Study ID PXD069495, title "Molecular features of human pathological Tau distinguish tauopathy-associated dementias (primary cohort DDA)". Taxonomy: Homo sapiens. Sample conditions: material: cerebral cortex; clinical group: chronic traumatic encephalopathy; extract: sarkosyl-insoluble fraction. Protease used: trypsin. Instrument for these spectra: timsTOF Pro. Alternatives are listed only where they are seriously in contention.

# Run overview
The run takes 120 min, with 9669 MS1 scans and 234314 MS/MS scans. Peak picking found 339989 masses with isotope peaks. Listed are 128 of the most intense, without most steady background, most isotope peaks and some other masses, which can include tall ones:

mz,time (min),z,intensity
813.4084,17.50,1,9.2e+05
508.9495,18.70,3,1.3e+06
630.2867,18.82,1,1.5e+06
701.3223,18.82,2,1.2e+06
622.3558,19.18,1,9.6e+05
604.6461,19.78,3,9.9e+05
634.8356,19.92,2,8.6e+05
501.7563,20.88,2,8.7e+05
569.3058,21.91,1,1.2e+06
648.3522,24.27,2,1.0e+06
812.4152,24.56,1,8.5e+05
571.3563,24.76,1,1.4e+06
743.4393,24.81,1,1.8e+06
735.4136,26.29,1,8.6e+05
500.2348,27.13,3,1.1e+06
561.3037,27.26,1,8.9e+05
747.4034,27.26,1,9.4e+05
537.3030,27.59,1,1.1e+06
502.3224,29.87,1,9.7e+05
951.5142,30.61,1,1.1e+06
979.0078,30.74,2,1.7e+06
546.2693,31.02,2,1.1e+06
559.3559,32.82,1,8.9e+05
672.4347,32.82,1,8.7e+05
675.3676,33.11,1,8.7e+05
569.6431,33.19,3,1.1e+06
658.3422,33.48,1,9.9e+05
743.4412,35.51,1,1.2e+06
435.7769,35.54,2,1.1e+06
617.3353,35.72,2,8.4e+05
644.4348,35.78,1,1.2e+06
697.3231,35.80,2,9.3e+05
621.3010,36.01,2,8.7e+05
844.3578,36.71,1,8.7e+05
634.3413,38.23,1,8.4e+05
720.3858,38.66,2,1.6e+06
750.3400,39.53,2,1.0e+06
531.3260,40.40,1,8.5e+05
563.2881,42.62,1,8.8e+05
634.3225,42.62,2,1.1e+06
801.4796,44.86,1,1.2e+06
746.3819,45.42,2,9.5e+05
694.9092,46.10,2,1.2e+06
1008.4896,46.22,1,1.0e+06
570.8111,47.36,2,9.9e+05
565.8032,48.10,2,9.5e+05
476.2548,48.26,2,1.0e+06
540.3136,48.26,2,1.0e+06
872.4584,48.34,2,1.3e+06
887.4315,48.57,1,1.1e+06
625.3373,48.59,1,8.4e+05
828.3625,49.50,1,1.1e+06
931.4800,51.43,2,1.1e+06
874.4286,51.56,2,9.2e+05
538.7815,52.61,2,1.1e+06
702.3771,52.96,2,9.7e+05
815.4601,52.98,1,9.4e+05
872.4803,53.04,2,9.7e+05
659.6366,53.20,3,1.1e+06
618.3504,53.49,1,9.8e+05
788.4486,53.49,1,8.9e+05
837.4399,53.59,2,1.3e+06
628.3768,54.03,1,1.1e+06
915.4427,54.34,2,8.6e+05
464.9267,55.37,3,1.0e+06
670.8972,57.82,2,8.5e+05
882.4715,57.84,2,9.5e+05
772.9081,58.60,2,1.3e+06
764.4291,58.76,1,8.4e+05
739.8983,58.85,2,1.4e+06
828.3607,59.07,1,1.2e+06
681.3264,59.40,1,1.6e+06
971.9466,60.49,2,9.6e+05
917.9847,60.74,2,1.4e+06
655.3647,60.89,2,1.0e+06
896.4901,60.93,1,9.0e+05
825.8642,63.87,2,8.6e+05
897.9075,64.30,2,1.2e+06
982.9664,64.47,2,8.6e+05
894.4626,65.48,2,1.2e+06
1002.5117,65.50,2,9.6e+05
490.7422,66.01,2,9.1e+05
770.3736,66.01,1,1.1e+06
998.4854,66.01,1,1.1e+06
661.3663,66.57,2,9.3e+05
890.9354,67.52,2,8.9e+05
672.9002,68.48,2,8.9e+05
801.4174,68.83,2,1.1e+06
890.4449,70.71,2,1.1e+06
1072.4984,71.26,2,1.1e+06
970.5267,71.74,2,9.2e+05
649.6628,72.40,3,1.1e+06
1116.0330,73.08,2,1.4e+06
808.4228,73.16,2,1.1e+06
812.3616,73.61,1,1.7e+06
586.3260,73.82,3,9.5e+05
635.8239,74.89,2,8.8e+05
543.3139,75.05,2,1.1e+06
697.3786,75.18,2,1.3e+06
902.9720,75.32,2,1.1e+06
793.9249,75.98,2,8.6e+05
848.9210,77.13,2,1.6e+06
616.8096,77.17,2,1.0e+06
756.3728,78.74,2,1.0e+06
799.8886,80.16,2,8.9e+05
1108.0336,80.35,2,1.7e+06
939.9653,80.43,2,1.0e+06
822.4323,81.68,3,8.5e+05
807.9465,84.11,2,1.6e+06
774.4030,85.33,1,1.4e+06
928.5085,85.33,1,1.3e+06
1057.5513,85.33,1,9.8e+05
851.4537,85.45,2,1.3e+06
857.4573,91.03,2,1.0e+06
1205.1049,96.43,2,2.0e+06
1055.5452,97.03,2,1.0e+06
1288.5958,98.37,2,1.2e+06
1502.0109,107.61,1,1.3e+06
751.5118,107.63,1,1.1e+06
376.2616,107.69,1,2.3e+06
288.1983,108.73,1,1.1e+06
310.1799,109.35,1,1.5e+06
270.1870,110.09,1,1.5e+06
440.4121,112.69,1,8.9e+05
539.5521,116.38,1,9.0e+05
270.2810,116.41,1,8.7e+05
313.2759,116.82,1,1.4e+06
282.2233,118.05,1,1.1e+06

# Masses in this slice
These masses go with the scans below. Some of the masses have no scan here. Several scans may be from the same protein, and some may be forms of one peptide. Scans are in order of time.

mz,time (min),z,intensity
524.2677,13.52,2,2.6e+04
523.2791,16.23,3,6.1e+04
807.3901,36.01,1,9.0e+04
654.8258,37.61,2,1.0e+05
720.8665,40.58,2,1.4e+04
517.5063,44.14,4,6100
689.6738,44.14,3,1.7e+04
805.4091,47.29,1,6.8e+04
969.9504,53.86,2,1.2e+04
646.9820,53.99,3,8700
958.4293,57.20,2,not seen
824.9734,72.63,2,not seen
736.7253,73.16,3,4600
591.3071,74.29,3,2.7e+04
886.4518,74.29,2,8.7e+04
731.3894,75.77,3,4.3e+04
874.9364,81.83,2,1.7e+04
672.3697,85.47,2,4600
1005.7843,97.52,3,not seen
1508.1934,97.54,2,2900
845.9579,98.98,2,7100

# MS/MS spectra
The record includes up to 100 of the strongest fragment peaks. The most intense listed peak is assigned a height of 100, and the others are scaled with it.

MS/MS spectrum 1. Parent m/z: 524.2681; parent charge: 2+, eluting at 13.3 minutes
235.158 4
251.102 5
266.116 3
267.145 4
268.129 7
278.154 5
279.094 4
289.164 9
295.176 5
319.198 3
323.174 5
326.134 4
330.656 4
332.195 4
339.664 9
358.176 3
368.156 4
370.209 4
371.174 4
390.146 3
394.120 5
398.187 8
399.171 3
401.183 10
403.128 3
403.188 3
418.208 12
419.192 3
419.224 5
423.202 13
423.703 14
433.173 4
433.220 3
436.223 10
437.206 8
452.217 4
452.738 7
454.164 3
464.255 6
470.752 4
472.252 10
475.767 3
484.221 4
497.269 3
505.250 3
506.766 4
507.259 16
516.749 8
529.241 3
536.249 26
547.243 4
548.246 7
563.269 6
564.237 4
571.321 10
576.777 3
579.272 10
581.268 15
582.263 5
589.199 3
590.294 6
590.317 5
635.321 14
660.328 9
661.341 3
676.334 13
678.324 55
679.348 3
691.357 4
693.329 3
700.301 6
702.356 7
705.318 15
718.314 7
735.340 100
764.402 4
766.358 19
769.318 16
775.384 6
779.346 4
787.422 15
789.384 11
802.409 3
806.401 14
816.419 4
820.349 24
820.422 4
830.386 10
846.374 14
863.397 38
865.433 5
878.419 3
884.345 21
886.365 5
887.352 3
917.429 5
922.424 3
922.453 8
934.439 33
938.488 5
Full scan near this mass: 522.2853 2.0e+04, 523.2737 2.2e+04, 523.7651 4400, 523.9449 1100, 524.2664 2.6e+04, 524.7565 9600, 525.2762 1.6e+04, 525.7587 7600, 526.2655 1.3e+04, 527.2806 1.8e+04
What each peak is: 735.34 [y6] | 678.32 [y5] | 863.40 [y7] | 934.44 [y8] | 581.27 [y4] | 846.37 [y7-NH3] | 423.70 [y7-H2O(2+)+i] | 423.20 [y7-H2O(2+)] | 418.21 [y3] | 401.18 [y3-NH3] | 289.16 [y2] | 339.66 [y5(2+)] | 718.31 [y6-NH3] | 917.43 [y8-NH3] | 295.18 [b3-H2O] | 330.66 [y5-H2O(2+)] | 370.21 [b4] | 564.24 [y4-NH3]
Peptide call: IAQGPYENR
Match confidence: 0.99
Other contenders: n/a
Protein: V-type proton ATPase subunit B, brain isoform (ATP6V1B2, P21281)

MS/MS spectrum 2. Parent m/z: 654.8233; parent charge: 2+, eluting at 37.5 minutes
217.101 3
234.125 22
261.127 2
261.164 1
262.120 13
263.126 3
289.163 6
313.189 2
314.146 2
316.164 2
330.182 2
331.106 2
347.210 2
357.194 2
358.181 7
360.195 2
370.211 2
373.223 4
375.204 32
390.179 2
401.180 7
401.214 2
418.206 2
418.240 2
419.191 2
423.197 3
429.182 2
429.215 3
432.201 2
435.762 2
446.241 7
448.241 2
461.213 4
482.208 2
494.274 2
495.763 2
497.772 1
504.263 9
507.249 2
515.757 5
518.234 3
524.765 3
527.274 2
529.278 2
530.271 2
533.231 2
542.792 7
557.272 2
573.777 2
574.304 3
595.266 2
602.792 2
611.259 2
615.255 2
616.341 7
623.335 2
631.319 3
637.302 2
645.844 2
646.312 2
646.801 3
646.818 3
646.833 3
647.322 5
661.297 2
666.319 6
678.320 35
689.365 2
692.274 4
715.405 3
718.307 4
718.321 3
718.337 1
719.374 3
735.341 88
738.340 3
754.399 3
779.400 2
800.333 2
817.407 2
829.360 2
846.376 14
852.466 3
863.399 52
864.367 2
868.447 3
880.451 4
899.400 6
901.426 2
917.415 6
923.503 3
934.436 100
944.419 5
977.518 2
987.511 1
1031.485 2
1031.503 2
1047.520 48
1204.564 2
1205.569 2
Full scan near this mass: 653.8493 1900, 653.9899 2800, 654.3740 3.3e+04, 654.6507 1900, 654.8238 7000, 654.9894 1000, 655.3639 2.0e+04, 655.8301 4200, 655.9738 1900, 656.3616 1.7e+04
Against scan 1, this peptide measures about 261.11 Da heavier. Shared peaks include scan 1's y2, y3, y5, y6, y7 and y8. Moved by the same mass: scan 1's b4 to 631.32 (b6 here).
What each peak is: 934.44 [y8] | 735.34 [y6] | 863.40 [y7] | 1047.52 [y9] | 678.32 [y5] | 375.20 [b3] | 234.13 [a2] | 846.38 [y7-NH3] | 262.12 [b2] | 401.18 [y3-NH3] | 358.18 [b3-NH3] | 446.24 [b4] | 289.16 [y2] | 917.42 [y8-NH3] | 515.76 [y9-NH3(2+)] | 429.22 [b4-NH3] | 718.32 [y6-NH3] | 574.30 [b5] | 631.32 [b6] | 646.82 [p-NH3(2+)+i] | 423.20 [y7-H2O(2+)] | 418.21 [y3] | 357.19 [b3-H2O] | 313.19 [internal IAQ] | 347.21 [a3] | 646.31 [p-NH3(2+)] | 661.30 [y5-NH3] | 557.27 [b5-NH3] | 432.20 [y7(2+)] | 370.21 [internal IAQG]
Peptide call: NFIAQGPYENR
Match confidence: 0.99
Other contenders: n/a
Protein: V-type proton ATPase subunit B, brain isoform (ATP6V1B2, P21281)

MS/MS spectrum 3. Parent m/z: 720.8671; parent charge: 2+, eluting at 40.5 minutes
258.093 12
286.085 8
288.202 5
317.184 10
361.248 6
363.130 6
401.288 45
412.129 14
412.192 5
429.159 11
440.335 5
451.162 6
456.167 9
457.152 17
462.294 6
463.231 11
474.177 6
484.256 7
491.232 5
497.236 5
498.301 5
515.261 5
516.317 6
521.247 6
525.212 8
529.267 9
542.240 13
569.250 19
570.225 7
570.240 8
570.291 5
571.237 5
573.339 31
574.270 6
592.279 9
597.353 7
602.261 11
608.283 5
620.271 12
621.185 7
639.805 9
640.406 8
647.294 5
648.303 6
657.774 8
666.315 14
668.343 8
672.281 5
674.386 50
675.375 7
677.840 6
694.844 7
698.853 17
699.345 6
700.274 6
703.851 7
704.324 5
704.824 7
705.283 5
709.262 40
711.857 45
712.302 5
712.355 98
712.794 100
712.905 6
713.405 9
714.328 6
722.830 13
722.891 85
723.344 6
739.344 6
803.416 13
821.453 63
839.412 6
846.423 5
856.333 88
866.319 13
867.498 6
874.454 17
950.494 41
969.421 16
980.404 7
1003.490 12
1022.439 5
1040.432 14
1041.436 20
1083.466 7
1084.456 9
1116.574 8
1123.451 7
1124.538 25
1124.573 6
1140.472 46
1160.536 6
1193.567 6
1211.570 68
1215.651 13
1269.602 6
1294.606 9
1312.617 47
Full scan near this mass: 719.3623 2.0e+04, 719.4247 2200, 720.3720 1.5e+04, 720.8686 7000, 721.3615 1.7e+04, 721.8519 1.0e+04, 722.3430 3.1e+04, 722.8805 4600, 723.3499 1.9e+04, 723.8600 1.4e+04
What each peak is: 712.36 [p-NH3(2+)] | 1211.57 [y10] | 821.45 [y7] | 674.39 [y6] | 1312.62 [y11] | 401.29 [y3] | 711.86 [p-H2O(2+)] | 950.49 [y8] | 573.34 [y5] | 1124.54 [y9] | 1040.43 [b9] | 620.27 [b5] | 463.23 [a4] | 602.26 [b5-H2O] | 317.18 [b3] | 592.28 [a5] | 1294.61 [y11-H2O] | 451.16 [internal C(pam)EF] | 516.32 [y4] | 648.30 [y11-NH3(2+)] | 1193.57 [y10-H2O] | 498.30 [y4-H2O] | 491.23 [b4] | 1022.44 [b9-H2O] | 288.20 [y2]
Peptide call: KTSC(pam)EFTGDILR
Match confidence: 0.99
Other contenders: n/a
Protein: V-type proton ATPase subunit B, brain isoform (ATP6V1B2, P21281)

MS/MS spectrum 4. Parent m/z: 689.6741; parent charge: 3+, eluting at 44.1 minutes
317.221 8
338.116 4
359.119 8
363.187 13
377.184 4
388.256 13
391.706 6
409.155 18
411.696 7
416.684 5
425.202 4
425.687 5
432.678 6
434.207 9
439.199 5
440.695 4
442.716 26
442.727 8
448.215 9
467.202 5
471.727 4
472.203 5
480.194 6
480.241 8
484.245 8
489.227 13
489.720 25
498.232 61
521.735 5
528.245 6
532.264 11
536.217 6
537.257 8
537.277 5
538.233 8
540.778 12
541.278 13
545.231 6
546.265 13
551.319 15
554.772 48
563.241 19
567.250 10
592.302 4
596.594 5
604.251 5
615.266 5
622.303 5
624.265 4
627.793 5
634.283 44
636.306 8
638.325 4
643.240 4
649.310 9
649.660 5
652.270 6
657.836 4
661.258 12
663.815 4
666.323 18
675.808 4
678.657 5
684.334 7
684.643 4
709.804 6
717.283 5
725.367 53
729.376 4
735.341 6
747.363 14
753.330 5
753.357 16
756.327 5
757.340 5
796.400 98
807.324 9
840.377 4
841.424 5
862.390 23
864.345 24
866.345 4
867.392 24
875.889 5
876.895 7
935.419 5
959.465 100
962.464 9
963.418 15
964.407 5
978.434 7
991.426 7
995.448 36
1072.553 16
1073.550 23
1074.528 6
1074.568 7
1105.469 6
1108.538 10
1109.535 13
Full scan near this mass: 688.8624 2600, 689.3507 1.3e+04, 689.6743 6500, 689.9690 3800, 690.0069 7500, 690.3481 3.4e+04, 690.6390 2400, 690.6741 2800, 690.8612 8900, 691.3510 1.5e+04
What each peak is: 959.47 [y8] | 796.40 [y7] | 498.23 [b9(2+)] | 725.37 [y6] | 554.77 [b10(2+)] | 995.45 [b9] | 489.72 [b9-NH3(2+)] | 867.39 [b8] | 666.32 [b6] | 409.16 [internal YAC(pam)] | 753.36 [b7] | 1072.55 [y9] | 551.32 [y5] | 546.27 [b10-NH3(2+)] | 489.23 [b9-H2O(2+)] | 1109.54 [b10+i] | 363.19 [y6(2+)] | 388.26 [y4] | 1108.54 [b10] | 567.25 [b5] | 434.21 [b8(2+)] | 649.31 [y11-NH3(2+)] | 636.31 [b11(2+)] | 317.22 [y3] | 480.24 [y8(2+)] | 978.43 [b9-NH3] | 735.34 [b7-H2O] | 480.19 [internal AC(pam)YA] | 425.69 [b8-NH3(2+)] | 627.79 [b11-NH3(2+)] | 875.89 [b15(2+)] | 377.18 [b7(2+)] | 592.30 [y10-NH3(2+)] | 425.20 [b8-H2O(2+)] | 840.38 [b14(2+)] | 638.33 [a6] | 657.84 [y11(2+)] | 338.12 [internal C(pam)Y] | 471.73 [y8-NH3(2+)]
Peptide call: KDHADVSNQLYAC(pam)YAIGK
Match confidence: 0.99
Other contenders: n/a
Protein: V-type proton ATPase subunit B, brain isoform (ATP6V1B2, P21281)

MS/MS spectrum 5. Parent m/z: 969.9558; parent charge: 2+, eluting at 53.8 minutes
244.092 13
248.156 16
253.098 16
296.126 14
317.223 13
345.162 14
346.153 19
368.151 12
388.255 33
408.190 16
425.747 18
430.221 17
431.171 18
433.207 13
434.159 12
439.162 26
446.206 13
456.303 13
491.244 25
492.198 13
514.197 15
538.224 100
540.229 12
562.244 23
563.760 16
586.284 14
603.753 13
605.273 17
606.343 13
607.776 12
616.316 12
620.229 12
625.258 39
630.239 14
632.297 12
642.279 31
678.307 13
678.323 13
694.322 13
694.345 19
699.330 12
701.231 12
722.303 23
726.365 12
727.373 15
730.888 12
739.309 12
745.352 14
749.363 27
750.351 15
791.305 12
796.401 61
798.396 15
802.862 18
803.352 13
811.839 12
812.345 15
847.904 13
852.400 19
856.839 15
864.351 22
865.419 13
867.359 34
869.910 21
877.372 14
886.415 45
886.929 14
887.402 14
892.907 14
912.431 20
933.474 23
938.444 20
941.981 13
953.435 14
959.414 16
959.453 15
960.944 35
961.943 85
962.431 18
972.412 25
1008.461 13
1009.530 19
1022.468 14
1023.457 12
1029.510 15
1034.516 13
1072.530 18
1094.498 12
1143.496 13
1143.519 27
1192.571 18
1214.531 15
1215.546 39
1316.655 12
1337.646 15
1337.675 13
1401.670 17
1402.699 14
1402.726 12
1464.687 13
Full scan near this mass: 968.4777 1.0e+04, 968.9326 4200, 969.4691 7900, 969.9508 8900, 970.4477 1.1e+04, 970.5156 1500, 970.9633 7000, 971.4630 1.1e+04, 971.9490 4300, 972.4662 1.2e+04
Against scan 4, this peptide measures about 128.10 Da lighter. Recurring here: scan 4's y3, y4, y7, y8 and y9. Shifted by that mass, divided by the ion's charge: scan 4's b6 to 538.22 (b5 here), b7 to 625.26 (b6 here), b9 to 867.36 (b8 here), b15(2+) to 811.84 (b14(2+) here).
What each peak is: 538.22 [b5] | 796.40 [y7] | 625.26 [b6] | 960.94 [p-H2O(2+)] | 867.36 [b8] | 388.26 [y4] | 439.16 [b4] | 912.43 [y16(2+)] | 962.43 [b9-H2O] | 1072.53 [y9] | 1401.67 [y12] | 812.35 [b14(2+)+i] | 959.45 [y8] | 1214.53 [b11] | 317.22 [y3] | 1143.50 [b10] | 607.78 [b11(2+)] | 811.84 [b14(2+)] | 739.31 [b7]
Peptide call: DHADVSNQLYAC(pam)YAIGK
Match confidence: 0.99
Other contenders: n/a
Protein: V-type proton ATPase subunit B, brain isoform (ATP6V1B2, P21281)

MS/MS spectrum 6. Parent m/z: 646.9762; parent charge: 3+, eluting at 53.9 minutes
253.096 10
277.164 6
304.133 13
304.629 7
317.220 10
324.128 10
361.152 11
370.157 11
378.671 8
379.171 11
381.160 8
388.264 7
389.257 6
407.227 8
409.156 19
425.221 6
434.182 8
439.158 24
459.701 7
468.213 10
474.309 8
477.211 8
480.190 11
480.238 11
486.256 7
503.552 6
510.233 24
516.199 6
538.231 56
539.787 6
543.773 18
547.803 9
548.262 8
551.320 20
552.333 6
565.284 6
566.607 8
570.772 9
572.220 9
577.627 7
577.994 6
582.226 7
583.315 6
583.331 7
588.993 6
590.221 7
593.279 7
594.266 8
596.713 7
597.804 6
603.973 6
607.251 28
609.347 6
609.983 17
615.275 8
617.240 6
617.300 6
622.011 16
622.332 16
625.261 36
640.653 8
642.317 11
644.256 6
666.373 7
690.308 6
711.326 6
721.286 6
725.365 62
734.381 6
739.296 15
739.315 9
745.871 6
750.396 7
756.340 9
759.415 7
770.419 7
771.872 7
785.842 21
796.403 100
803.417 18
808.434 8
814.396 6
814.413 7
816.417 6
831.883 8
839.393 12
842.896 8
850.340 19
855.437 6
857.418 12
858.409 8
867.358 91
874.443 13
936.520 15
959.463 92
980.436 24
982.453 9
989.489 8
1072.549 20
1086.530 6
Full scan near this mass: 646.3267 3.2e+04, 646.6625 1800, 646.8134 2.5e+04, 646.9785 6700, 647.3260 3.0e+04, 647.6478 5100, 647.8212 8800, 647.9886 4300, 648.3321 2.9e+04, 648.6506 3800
The same neutral mass as scan 5, at another charge and at about the same time. The peaks in common include that scan's b5, b6, b7, b8, y3, y7, y8 and y9.
What each peak is: 796.40 [y7] | 959.46 [y8] | 867.36 [b8] | 725.37 [y6] | 538.23 [b5] | 625.26 [b6] | 607.25 [b6-H2O] | 439.16 [b4] | 510.23 [a5] | 980.44 [b9] | 551.32 [y5] | 1072.55 [y9] | 850.34 [b8-NH3] | 409.16 [internal YAC(pam)] | 739.30 [b7] | 480.19 [internal AC(pam)YA] | 361.15 [b7-H2O(2+)] | 480.24 [y8(2+)] | 370.16 [b7(2+)] | 253.10 [b2] | 317.22 [y3] | 324.13 [b3] | 572.22 [internal YAC(pam)Y] | 434.18 [b8(2+)] | 721.29 [b7-H2O]
Peptide call: DHADVSNQLYAC(pam)YAIGK
Match confidence: 0.99
Other contenders: n/a
Protein: V-type proton ATPase subunit B, brain isoform (ATP6V1B2, P21281)

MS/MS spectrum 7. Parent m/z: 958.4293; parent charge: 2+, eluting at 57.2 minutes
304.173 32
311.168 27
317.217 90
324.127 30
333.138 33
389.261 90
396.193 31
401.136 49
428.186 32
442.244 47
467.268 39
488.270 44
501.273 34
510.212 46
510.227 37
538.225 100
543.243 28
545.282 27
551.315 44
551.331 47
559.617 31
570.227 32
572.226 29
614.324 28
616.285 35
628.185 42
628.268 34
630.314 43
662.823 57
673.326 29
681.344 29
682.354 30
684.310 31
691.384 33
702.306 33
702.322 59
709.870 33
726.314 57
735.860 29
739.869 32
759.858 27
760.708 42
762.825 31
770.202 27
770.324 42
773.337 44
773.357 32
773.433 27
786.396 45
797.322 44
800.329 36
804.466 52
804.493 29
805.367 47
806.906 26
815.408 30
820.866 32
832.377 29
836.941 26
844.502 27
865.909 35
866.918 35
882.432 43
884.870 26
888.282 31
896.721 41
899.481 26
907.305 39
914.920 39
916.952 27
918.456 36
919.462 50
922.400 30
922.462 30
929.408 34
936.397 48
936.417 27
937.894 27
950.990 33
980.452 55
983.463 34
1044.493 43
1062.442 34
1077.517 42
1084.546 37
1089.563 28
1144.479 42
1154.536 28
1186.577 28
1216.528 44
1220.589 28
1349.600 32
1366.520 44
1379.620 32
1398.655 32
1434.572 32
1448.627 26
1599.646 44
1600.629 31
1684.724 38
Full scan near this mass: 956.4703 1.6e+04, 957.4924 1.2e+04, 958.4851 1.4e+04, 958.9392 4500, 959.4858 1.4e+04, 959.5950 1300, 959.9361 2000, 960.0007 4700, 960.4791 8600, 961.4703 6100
What each peak is: none made
Peptide call: no reliable match

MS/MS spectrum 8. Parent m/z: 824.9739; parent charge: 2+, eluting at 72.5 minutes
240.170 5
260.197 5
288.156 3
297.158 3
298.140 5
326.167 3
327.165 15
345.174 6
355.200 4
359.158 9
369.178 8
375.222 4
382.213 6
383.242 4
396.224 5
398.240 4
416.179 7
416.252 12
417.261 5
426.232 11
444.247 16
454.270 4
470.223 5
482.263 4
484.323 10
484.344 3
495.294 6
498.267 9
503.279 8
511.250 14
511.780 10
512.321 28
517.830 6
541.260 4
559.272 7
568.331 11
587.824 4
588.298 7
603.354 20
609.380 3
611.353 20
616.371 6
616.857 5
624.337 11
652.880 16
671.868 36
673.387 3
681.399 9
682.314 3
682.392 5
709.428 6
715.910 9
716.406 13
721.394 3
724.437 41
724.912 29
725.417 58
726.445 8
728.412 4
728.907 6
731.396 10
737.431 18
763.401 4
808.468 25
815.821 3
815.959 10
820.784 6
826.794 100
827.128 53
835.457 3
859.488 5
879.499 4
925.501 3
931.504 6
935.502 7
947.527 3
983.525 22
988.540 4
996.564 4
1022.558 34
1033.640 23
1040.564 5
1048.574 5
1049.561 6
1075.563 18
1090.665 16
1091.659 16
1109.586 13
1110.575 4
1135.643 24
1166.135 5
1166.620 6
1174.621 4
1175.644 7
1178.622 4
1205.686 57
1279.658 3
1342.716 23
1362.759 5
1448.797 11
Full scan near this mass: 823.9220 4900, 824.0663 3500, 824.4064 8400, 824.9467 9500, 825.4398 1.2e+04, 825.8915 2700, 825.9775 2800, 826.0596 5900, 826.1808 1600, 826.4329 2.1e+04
What each peak is: 1205.69 [y11] | 724.44 [y6] | 724.91 [y14(2+)] | 1033.64 [y9] | 611.35 [y5] | 603.35 [y11(2+)] | 1090.67 [y10] | 444.25 [b5] | 652.88 [y12(2+)] | 327.17 [b4-H2O] | 716.41 [y14-NH3(2+)] | 416.25 [a5] | 426.23 [b5-H2O] | 1448.80 [y14] | 815.96 [p-H2O(2+)] | 715.91 [y14-H2O(2+)] | 359.16 [internal SGVN(deam)] | 498.27 [y4] | 681.40 [y13(2+)] | 369.18 [internal VN(deam)GP] | 559.27 [b6] | 345.17 [b4] | 383.24 [y3] | 541.26 [b6-H2O] | 288.16 [b3] | 925.50 [b10]
Peptide call: TVSGVN(deam)GPLVILDHVK
Match confidence: 0.99
Other contenders: n/a
Protein: V-type proton ATPase subunit B, brain isoform (ATP6V1B2, P21281)

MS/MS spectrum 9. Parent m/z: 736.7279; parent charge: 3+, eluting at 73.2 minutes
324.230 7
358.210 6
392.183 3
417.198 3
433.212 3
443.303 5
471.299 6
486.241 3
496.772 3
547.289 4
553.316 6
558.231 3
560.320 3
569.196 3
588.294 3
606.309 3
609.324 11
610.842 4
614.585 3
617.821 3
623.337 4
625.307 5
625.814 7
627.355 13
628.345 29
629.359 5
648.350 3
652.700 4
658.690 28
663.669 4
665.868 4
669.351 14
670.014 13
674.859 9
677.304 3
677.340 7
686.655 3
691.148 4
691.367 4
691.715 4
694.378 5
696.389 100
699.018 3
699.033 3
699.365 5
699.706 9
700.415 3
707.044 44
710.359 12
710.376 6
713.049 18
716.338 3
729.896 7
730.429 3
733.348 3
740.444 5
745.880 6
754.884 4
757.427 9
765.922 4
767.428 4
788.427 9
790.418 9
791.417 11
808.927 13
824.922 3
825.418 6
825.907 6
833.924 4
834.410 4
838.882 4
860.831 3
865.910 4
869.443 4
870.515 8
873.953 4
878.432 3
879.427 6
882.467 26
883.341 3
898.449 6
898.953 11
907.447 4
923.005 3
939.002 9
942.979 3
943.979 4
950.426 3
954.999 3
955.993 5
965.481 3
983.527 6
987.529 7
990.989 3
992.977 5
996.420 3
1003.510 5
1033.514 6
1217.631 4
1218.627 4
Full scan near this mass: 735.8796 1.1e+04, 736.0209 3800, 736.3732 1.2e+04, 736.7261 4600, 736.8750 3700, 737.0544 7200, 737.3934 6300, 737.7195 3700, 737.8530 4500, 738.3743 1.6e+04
What each peak is: none made
Peptide call: no confident match

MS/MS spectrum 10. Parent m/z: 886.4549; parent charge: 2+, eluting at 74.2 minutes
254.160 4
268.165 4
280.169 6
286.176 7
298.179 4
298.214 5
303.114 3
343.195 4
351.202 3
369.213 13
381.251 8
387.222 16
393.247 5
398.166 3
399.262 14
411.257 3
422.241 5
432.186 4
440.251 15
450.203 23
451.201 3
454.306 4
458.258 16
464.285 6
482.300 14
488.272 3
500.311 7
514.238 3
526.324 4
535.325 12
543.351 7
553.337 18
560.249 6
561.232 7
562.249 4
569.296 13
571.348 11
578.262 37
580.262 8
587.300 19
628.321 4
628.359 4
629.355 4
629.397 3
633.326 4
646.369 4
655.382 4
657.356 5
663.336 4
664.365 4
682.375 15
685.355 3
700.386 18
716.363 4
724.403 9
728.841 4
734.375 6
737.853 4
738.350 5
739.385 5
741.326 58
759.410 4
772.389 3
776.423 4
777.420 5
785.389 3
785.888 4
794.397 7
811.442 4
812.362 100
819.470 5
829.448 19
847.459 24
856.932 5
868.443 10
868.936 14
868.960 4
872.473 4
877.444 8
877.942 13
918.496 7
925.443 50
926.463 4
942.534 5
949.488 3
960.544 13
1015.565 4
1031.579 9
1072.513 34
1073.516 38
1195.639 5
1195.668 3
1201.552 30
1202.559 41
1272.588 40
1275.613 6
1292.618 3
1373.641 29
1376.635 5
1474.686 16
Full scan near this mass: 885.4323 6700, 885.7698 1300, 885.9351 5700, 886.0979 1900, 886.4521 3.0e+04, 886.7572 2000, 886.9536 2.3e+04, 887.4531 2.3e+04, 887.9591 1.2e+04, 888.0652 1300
What each peak is: 812.36 [y6] | 741.33 [y5] | 925.44 [y7] | 1202.56 [y9+i] | 1272.59 [y10] | 1073.52 [y8+i] | 578.26 [y4] | 1072.51 [y8] | 1201.55 [y9] | 1373.64 [y11] | 847.46 [b8] | 450.20 [y3] | 829.45 [b8-H2O] | 553.34 [b6-H2O] | 700.39 [b7] | 387.22 [internal ALTT] | 1474.69 [y12] | 682.38 [b7-H2O] | 399.26 [b4] | 482.30 [b5-H2O] | 877.94 [p-NH3(2+)] | 960.54 [b9] | 571.35 [b6] | 1031.58 [b10] | 381.25 [b4-H2O] | 877.44 [p-H2O(2+)] | 500.31 [b5] | 543.35 [a6] | 286.18 [internal ALT] | 561.23 [y4-NH3] | 794.40 [y13(2+)] | 560.25 [y4-H2O] | 942.53 [b9-H2O] | 298.21 [b3] | 738.35 [y12(2+)+i] | 785.89 [y13-NH3(2+)] | 268.17 [internal ALT-H2O] | 737.85 [y12(2+)] | 432.19 [y3-H2O] | 728.84 [y12-H2O(2+)] | 303.11 [internal QC(pam)] | 785.39 [y13-H2O(2+)]
Peptide call: LALTTAEFLAYQC(pam)EK
Match confidence: 0.99
Other contenders: n/a
Protein: V-type proton ATPase subunit B, brain isoform (ATP6V1B2, P21281) (or a close relative)

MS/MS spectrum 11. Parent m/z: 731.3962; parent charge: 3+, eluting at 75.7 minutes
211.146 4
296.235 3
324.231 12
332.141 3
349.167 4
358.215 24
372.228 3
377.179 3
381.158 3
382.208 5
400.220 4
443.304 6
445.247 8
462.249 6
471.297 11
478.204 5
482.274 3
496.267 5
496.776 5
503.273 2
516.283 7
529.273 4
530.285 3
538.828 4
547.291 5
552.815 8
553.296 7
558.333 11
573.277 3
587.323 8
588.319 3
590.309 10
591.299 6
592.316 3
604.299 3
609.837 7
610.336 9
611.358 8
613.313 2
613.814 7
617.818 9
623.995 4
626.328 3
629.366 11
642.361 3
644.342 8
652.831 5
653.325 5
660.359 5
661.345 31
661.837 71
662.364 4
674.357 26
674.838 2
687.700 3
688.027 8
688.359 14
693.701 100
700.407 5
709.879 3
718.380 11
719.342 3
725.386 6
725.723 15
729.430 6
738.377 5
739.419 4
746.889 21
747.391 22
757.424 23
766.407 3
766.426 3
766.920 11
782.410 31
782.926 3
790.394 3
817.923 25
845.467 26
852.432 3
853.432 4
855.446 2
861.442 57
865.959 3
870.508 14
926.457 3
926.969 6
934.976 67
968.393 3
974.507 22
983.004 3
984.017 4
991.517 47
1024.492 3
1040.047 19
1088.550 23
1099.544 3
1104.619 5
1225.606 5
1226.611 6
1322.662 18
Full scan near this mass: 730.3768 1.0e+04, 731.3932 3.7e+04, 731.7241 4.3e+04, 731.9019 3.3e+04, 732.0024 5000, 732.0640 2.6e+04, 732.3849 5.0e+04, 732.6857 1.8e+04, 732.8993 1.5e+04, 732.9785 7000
What each peak is: 693.70 [y19(3+)] | 661.84 [y11(2+)] | 934.98 [y17(2+)] | 861.44 [y16(2+)] | 991.52 [y18(2+)] | 782.41 [y14(2+)] | 661.35 [y5] | 845.47 [y7] | 674.36 [b13(2+)] | 817.92 [y15(2+)] | 358.22 [internal PIF] | 1088.55 [y9] | 757.42 [b8] | 974.51 [y8] | 747.39 [y13(2+)+i] | 746.89 [y13(2+)] | 1040.05 [y19(2+)] | 1322.66 [y11] | 725.72 [p-NH3(3+)] | 870.51 [b9] | 324.23 [b3] | 558.33 [b5] | 471.30 [b4] | 718.38 [y12(2+)] | 629.37 [b6] | 590.31 [y4] | 610.34 [b12(2+)+i] | 552.82 [b11(2+)] | 611.36 [b6-H2O] | 445.25 [internal PIFS] | 587.32 [internal PIFSAA] | 516.28 [internal PIFSA] | 609.84 [b12(2+)] | 729.43 [a8] | 1226.61 [y10+i] | 443.30 [a4] | 462.25 [y3] | 725.39 [p-H2O(3+)] | 652.83 [y11-H2O(2+)] | 700.41 [b7] | 738.38 [y13-NH3(2+)] | 478.20 [internal PHNE] | 653.33 [y11-NH3(2+)] | 1104.62 [b11] | 1225.61 [y10] | 211.15 [b2] | 349.17 [y2] | 739.42 [b8-H2O] | 296.24 [a3] | 983.00 [y18-NH3(2+)] | 926.46 [y17-NH3(2+)] | 604.30 [y10-H2O(2+)] | 865.96 [b17(2+)] | 573.28 [y4-NH3] | 852.43 [y16-H2O(2+)] | 332.14 [y2-NH3] | 766.43 [b15(2+)] | 377.18 [internal FSAA] | 613.31 [y10(2+)]
Peptide call: IPIFSAAGLPHNEIAAQIC(pam)R
Match confidence: 0.99
Other contenders: n/a
Protein: V-type proton ATPase subunit B, brain isoform (ATP6V1B2, P21281) (or a close relative)

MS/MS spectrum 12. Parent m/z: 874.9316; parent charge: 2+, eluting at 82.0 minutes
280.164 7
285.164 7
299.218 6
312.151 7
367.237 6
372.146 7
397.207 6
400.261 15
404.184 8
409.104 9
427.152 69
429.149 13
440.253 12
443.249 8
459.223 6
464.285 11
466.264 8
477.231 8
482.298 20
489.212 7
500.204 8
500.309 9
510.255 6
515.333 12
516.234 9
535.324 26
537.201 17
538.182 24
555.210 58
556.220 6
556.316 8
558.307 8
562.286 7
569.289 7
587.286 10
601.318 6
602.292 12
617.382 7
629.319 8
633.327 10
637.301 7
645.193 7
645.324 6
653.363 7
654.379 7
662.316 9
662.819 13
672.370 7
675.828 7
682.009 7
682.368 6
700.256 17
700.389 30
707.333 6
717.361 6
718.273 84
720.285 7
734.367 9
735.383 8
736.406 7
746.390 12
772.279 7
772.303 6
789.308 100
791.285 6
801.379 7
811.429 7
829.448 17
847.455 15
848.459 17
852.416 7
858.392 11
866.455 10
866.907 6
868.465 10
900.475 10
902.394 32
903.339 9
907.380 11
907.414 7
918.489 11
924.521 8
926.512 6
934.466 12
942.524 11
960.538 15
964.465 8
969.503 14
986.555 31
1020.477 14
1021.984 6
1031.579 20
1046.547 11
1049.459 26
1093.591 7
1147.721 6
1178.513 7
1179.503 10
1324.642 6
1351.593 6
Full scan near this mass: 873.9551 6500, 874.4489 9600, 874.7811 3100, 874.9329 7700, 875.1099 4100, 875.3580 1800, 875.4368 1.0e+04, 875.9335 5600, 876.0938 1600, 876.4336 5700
What each peak is: none made
Peptide call: no confident match

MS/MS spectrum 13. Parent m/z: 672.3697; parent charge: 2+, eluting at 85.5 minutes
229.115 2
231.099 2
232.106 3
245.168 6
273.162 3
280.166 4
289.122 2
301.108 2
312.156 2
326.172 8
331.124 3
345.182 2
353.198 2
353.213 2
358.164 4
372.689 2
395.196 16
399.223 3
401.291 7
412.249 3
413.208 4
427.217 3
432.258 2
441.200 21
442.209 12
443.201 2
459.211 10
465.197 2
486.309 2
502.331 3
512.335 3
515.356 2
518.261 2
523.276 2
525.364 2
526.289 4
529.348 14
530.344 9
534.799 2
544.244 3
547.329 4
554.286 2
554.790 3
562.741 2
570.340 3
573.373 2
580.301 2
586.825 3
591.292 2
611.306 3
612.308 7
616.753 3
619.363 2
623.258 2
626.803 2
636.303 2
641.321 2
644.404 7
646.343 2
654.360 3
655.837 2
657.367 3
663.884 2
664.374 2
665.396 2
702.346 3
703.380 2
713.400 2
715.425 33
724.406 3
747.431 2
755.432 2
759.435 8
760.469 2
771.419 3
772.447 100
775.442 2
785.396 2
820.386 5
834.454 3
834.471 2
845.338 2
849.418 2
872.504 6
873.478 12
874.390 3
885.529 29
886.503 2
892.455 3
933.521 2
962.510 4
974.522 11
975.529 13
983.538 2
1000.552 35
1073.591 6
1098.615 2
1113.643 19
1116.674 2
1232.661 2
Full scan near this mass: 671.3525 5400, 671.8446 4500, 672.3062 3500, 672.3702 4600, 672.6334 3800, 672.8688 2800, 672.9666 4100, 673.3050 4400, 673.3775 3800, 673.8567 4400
What each peak is: 772.45 [y6] | 1000.55 [y8] | 715.43 [y5] | 885.53 [y7] | 441.20 [b4-H2O] | 1113.64 [y9] | 529.35 [y4] | 459.21 [b4] | 326.17 [b3-H2O] | 401.29 [y3] | 399.22 [internal LDIG] | 611.31 [b6-H2O] | 554.29 [b5-H2O] | 983.54 [y8-NH3] | 231.10 [b2] | 755.43 [y6-NH3]
Peptide call: ETLDIGWQLLR
Match confidence: 0.99
Other contenders: n/a
Protein: V-type proton ATPase subunit B, brain isoform (ATP6V1B2, P21281)

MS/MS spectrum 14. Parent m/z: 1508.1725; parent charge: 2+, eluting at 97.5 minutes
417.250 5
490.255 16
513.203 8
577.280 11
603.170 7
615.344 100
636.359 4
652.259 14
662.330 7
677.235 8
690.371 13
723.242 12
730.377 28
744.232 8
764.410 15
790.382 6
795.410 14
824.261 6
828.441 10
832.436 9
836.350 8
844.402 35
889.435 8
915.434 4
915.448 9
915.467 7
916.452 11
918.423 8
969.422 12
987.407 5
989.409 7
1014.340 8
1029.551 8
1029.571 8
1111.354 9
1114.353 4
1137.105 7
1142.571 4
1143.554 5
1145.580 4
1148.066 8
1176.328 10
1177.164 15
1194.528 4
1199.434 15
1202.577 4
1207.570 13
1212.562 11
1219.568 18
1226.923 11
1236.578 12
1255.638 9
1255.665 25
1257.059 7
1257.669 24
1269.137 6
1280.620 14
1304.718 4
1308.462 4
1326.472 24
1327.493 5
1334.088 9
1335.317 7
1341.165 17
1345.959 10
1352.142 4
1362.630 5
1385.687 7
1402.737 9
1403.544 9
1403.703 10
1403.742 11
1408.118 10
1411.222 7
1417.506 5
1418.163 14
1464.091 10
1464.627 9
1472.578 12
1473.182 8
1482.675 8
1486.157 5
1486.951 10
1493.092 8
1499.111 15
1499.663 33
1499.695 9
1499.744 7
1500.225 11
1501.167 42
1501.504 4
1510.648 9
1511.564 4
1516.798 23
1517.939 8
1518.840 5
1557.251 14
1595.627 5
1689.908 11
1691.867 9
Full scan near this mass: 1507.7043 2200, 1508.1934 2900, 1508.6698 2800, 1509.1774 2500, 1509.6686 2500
What each peak is: 615.34 [y5] | 844.40 [y7] | 1499.66 [p-NH3(2+)] | 730.38 [y6] | 1255.67 [y11] | 1326.47 [b12] | 723.24 [b6] | 1403.74 [y12+i] | 915.45 [y8] | 1402.74 [y12] | 1464.63 [y25(2+)] | 1385.69 [y12-NH3] | 417.25 [y3] | 1595.63 [b14-H2O] | 1142.57 [y10] | 1308.46 [b12-H2O]
Peptide call: SDFEEN(deam)GSMDNVC(pam)LFLNLANDPTIER
Match confidence: 0.80
Other contenders: anything else (0.20)
Protein: V-type proton ATPase subunit B, brain isoform (ATP6V1B2, P21281), if the peptide is right

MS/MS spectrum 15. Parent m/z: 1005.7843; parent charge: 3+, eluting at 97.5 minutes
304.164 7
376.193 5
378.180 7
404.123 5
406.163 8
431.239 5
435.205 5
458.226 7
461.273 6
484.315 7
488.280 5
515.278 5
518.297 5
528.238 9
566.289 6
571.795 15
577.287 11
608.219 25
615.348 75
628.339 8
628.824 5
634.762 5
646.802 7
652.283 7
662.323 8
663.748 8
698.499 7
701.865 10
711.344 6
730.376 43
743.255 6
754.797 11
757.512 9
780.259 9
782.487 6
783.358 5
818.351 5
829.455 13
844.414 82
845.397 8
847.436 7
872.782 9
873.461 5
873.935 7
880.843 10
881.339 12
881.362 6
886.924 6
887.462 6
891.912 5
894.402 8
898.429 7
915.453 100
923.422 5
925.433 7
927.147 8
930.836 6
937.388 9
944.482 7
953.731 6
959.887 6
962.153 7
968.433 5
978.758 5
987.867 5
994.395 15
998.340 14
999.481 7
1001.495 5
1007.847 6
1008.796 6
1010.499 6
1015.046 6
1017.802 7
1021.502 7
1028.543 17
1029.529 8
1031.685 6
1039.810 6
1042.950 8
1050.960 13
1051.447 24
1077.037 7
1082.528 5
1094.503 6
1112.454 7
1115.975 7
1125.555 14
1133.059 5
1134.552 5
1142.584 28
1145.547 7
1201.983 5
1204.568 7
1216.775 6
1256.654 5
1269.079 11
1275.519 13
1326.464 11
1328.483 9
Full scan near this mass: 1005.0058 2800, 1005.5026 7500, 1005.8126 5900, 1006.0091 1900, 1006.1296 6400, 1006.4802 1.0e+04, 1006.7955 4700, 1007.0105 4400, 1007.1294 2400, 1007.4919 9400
What each peak is: 915.45 [y8] | 844.41 [y7] | 615.35 [y5] | 730.38 [y6] | 1142.58 [y10] | 608.22 [b5] | 1028.54 [y9] | 571.80 [y10(2+)] | 998.34 [b9] | 1125.56 [y10-NH3] | 1269.08 [y22(2+)] | 1326.46 [b12] | 701.87 [y12(2+)] | 780.26 [b7] | 628.34 [y11(2+)] | 406.16 [internal FEE] | 304.16 [y2] | 458.23 [y8(2+)] | 898.43 [y8-NH3] | 1204.57 [y21(2+)] | 435.21 [internal C(pam)LF] | 518.30 [y4]
Peptide call: SDFEEN(deam)GSMDNVC(pam)LFLNLANDPTIER
Match confidence: 0.90
Other contenders: n/a
Protein: V-type proton ATPase subunit B, brain isoform (ATP6V1B2, P21281)

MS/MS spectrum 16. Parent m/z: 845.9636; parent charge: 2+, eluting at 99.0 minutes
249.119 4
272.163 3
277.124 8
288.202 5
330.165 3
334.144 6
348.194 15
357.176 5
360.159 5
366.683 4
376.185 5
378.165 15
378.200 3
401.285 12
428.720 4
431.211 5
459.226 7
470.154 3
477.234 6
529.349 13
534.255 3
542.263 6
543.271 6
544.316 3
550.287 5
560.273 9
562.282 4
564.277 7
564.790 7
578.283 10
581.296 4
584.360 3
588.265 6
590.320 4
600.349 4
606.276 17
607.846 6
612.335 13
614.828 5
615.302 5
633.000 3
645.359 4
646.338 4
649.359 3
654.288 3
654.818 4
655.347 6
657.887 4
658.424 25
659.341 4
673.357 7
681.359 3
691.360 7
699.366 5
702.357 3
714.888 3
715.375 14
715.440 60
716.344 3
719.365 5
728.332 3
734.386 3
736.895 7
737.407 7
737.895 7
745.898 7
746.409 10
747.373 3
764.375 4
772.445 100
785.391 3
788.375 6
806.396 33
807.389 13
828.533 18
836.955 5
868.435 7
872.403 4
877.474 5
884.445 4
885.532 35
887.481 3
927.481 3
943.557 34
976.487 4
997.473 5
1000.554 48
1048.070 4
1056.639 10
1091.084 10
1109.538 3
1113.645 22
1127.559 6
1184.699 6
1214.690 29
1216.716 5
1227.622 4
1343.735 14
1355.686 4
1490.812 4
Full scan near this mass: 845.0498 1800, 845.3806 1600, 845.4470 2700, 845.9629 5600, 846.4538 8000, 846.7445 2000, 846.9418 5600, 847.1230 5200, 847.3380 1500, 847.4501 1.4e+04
Relative to scan 13, the neutral mass is about 347.19 Da heavier. The peaks in common include that scan's y3, y4, y6, y7, y8 and y9. Moved by the same mass: scan 13's b2 to 578.28 (b5 here), b4 to 806.40 (b7 here).
What each peak is: 772.45 [y6] | 1000.55 [y8] | 885.53 [y7] | 806.40 [b7] | 1214.69 [y10] | 1113.65 [y9] | 378.17 [internal FET] | 348.19 [b3] | 1343.74 [y11] | 529.35 [y4] | 401.29 [y3] | 578.28 [b5] | 560.27 [b5-H2O] | 745.90 [y12(2+)] | 691.36 [b6] | 736.90 [y12-H2O(2+)] | 673.36 [b6-H2O] | 459.23 [b4-H2O] | 477.23 [b4] | 788.38 [b7-H2O] | 607.85 [y10(2+)] | 376.19 [internal VFE] | 836.96 [p-H2O(2+)] | 288.20 [y2] | 550.29 [a5] | 1490.81 [y12] | 976.49 [b9] | 330.17 [internal TLD]
Peptide call: TVFETLDIGWQLLR
Match confidence: 0.99
Other contenders: n/a
Protein: V-type proton ATPase subunit B, brain isoform (ATP6V1B2, P21281)

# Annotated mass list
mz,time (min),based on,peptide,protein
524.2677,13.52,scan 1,IAQGPYENR,ATP6V1B2
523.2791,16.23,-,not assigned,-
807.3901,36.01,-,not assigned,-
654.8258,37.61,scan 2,NFIAQGPYENR,ATP6V1B2
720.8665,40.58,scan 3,KTSC(pam)EFTGDILR,ATP6V1B2
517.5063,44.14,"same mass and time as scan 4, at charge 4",KDHADVSNQLYAC(pam)YAIGK,ATP6V1B2
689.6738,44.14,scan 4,KDHADVSNQLYAC(pam)YAIGK,ATP6V1B2
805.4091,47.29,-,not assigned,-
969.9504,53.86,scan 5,DHADVSNQLYAC(pam)YAIGK,ATP6V1B2
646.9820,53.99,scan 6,DHADVSNQLYAC(pam)YAIGK,ATP6V1B2
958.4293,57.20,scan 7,not assigned,-
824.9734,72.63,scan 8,TVSGVN(deam)GPLVILDHVK,ATP6V1B2
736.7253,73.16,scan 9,not assigned,-
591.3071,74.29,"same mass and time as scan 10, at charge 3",LALTTAEFLAYQC(pam)EK,ATP6V1B2 (or a close relative)
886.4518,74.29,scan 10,LALTTAEFLAYQC(pam)EK,ATP6V1B2 (or a close relative)
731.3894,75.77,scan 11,IPIFSAAGLPHNEIAAQIC(pam)R,ATP6V1B2 (or a close relative)
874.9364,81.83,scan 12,not assigned,-
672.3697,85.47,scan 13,ETLDIGWQLLR,ATP6V1B2
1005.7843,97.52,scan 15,SDFEEN(deam)GSMDNVC(pam)LFLNLANDPTIER,ATP6V1B2
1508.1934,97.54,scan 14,SDFEEN(deam)GSMDNVC(pam)LFLNLANDPTIER (uncertain),"ATP6V1B2, if the peptide is right"
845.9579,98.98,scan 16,TVFETLDIGWQLLR,ATP6V1B2

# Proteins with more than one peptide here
- Scans 1, 2, 3, 4, 5, 6, 8, 10, 11, 13, 15 and 16: 11 peptides of V-type proton ATPase subunit B, brain isoform (ATP6V1B2, P21281). These scans cover residues 49-64, 109-120, 189-208, 246-271, 277-291, 413-430 and 461-485 of its 511 residues. 2 of the peptides could also come from a close relative. Scan 14 may belong here too.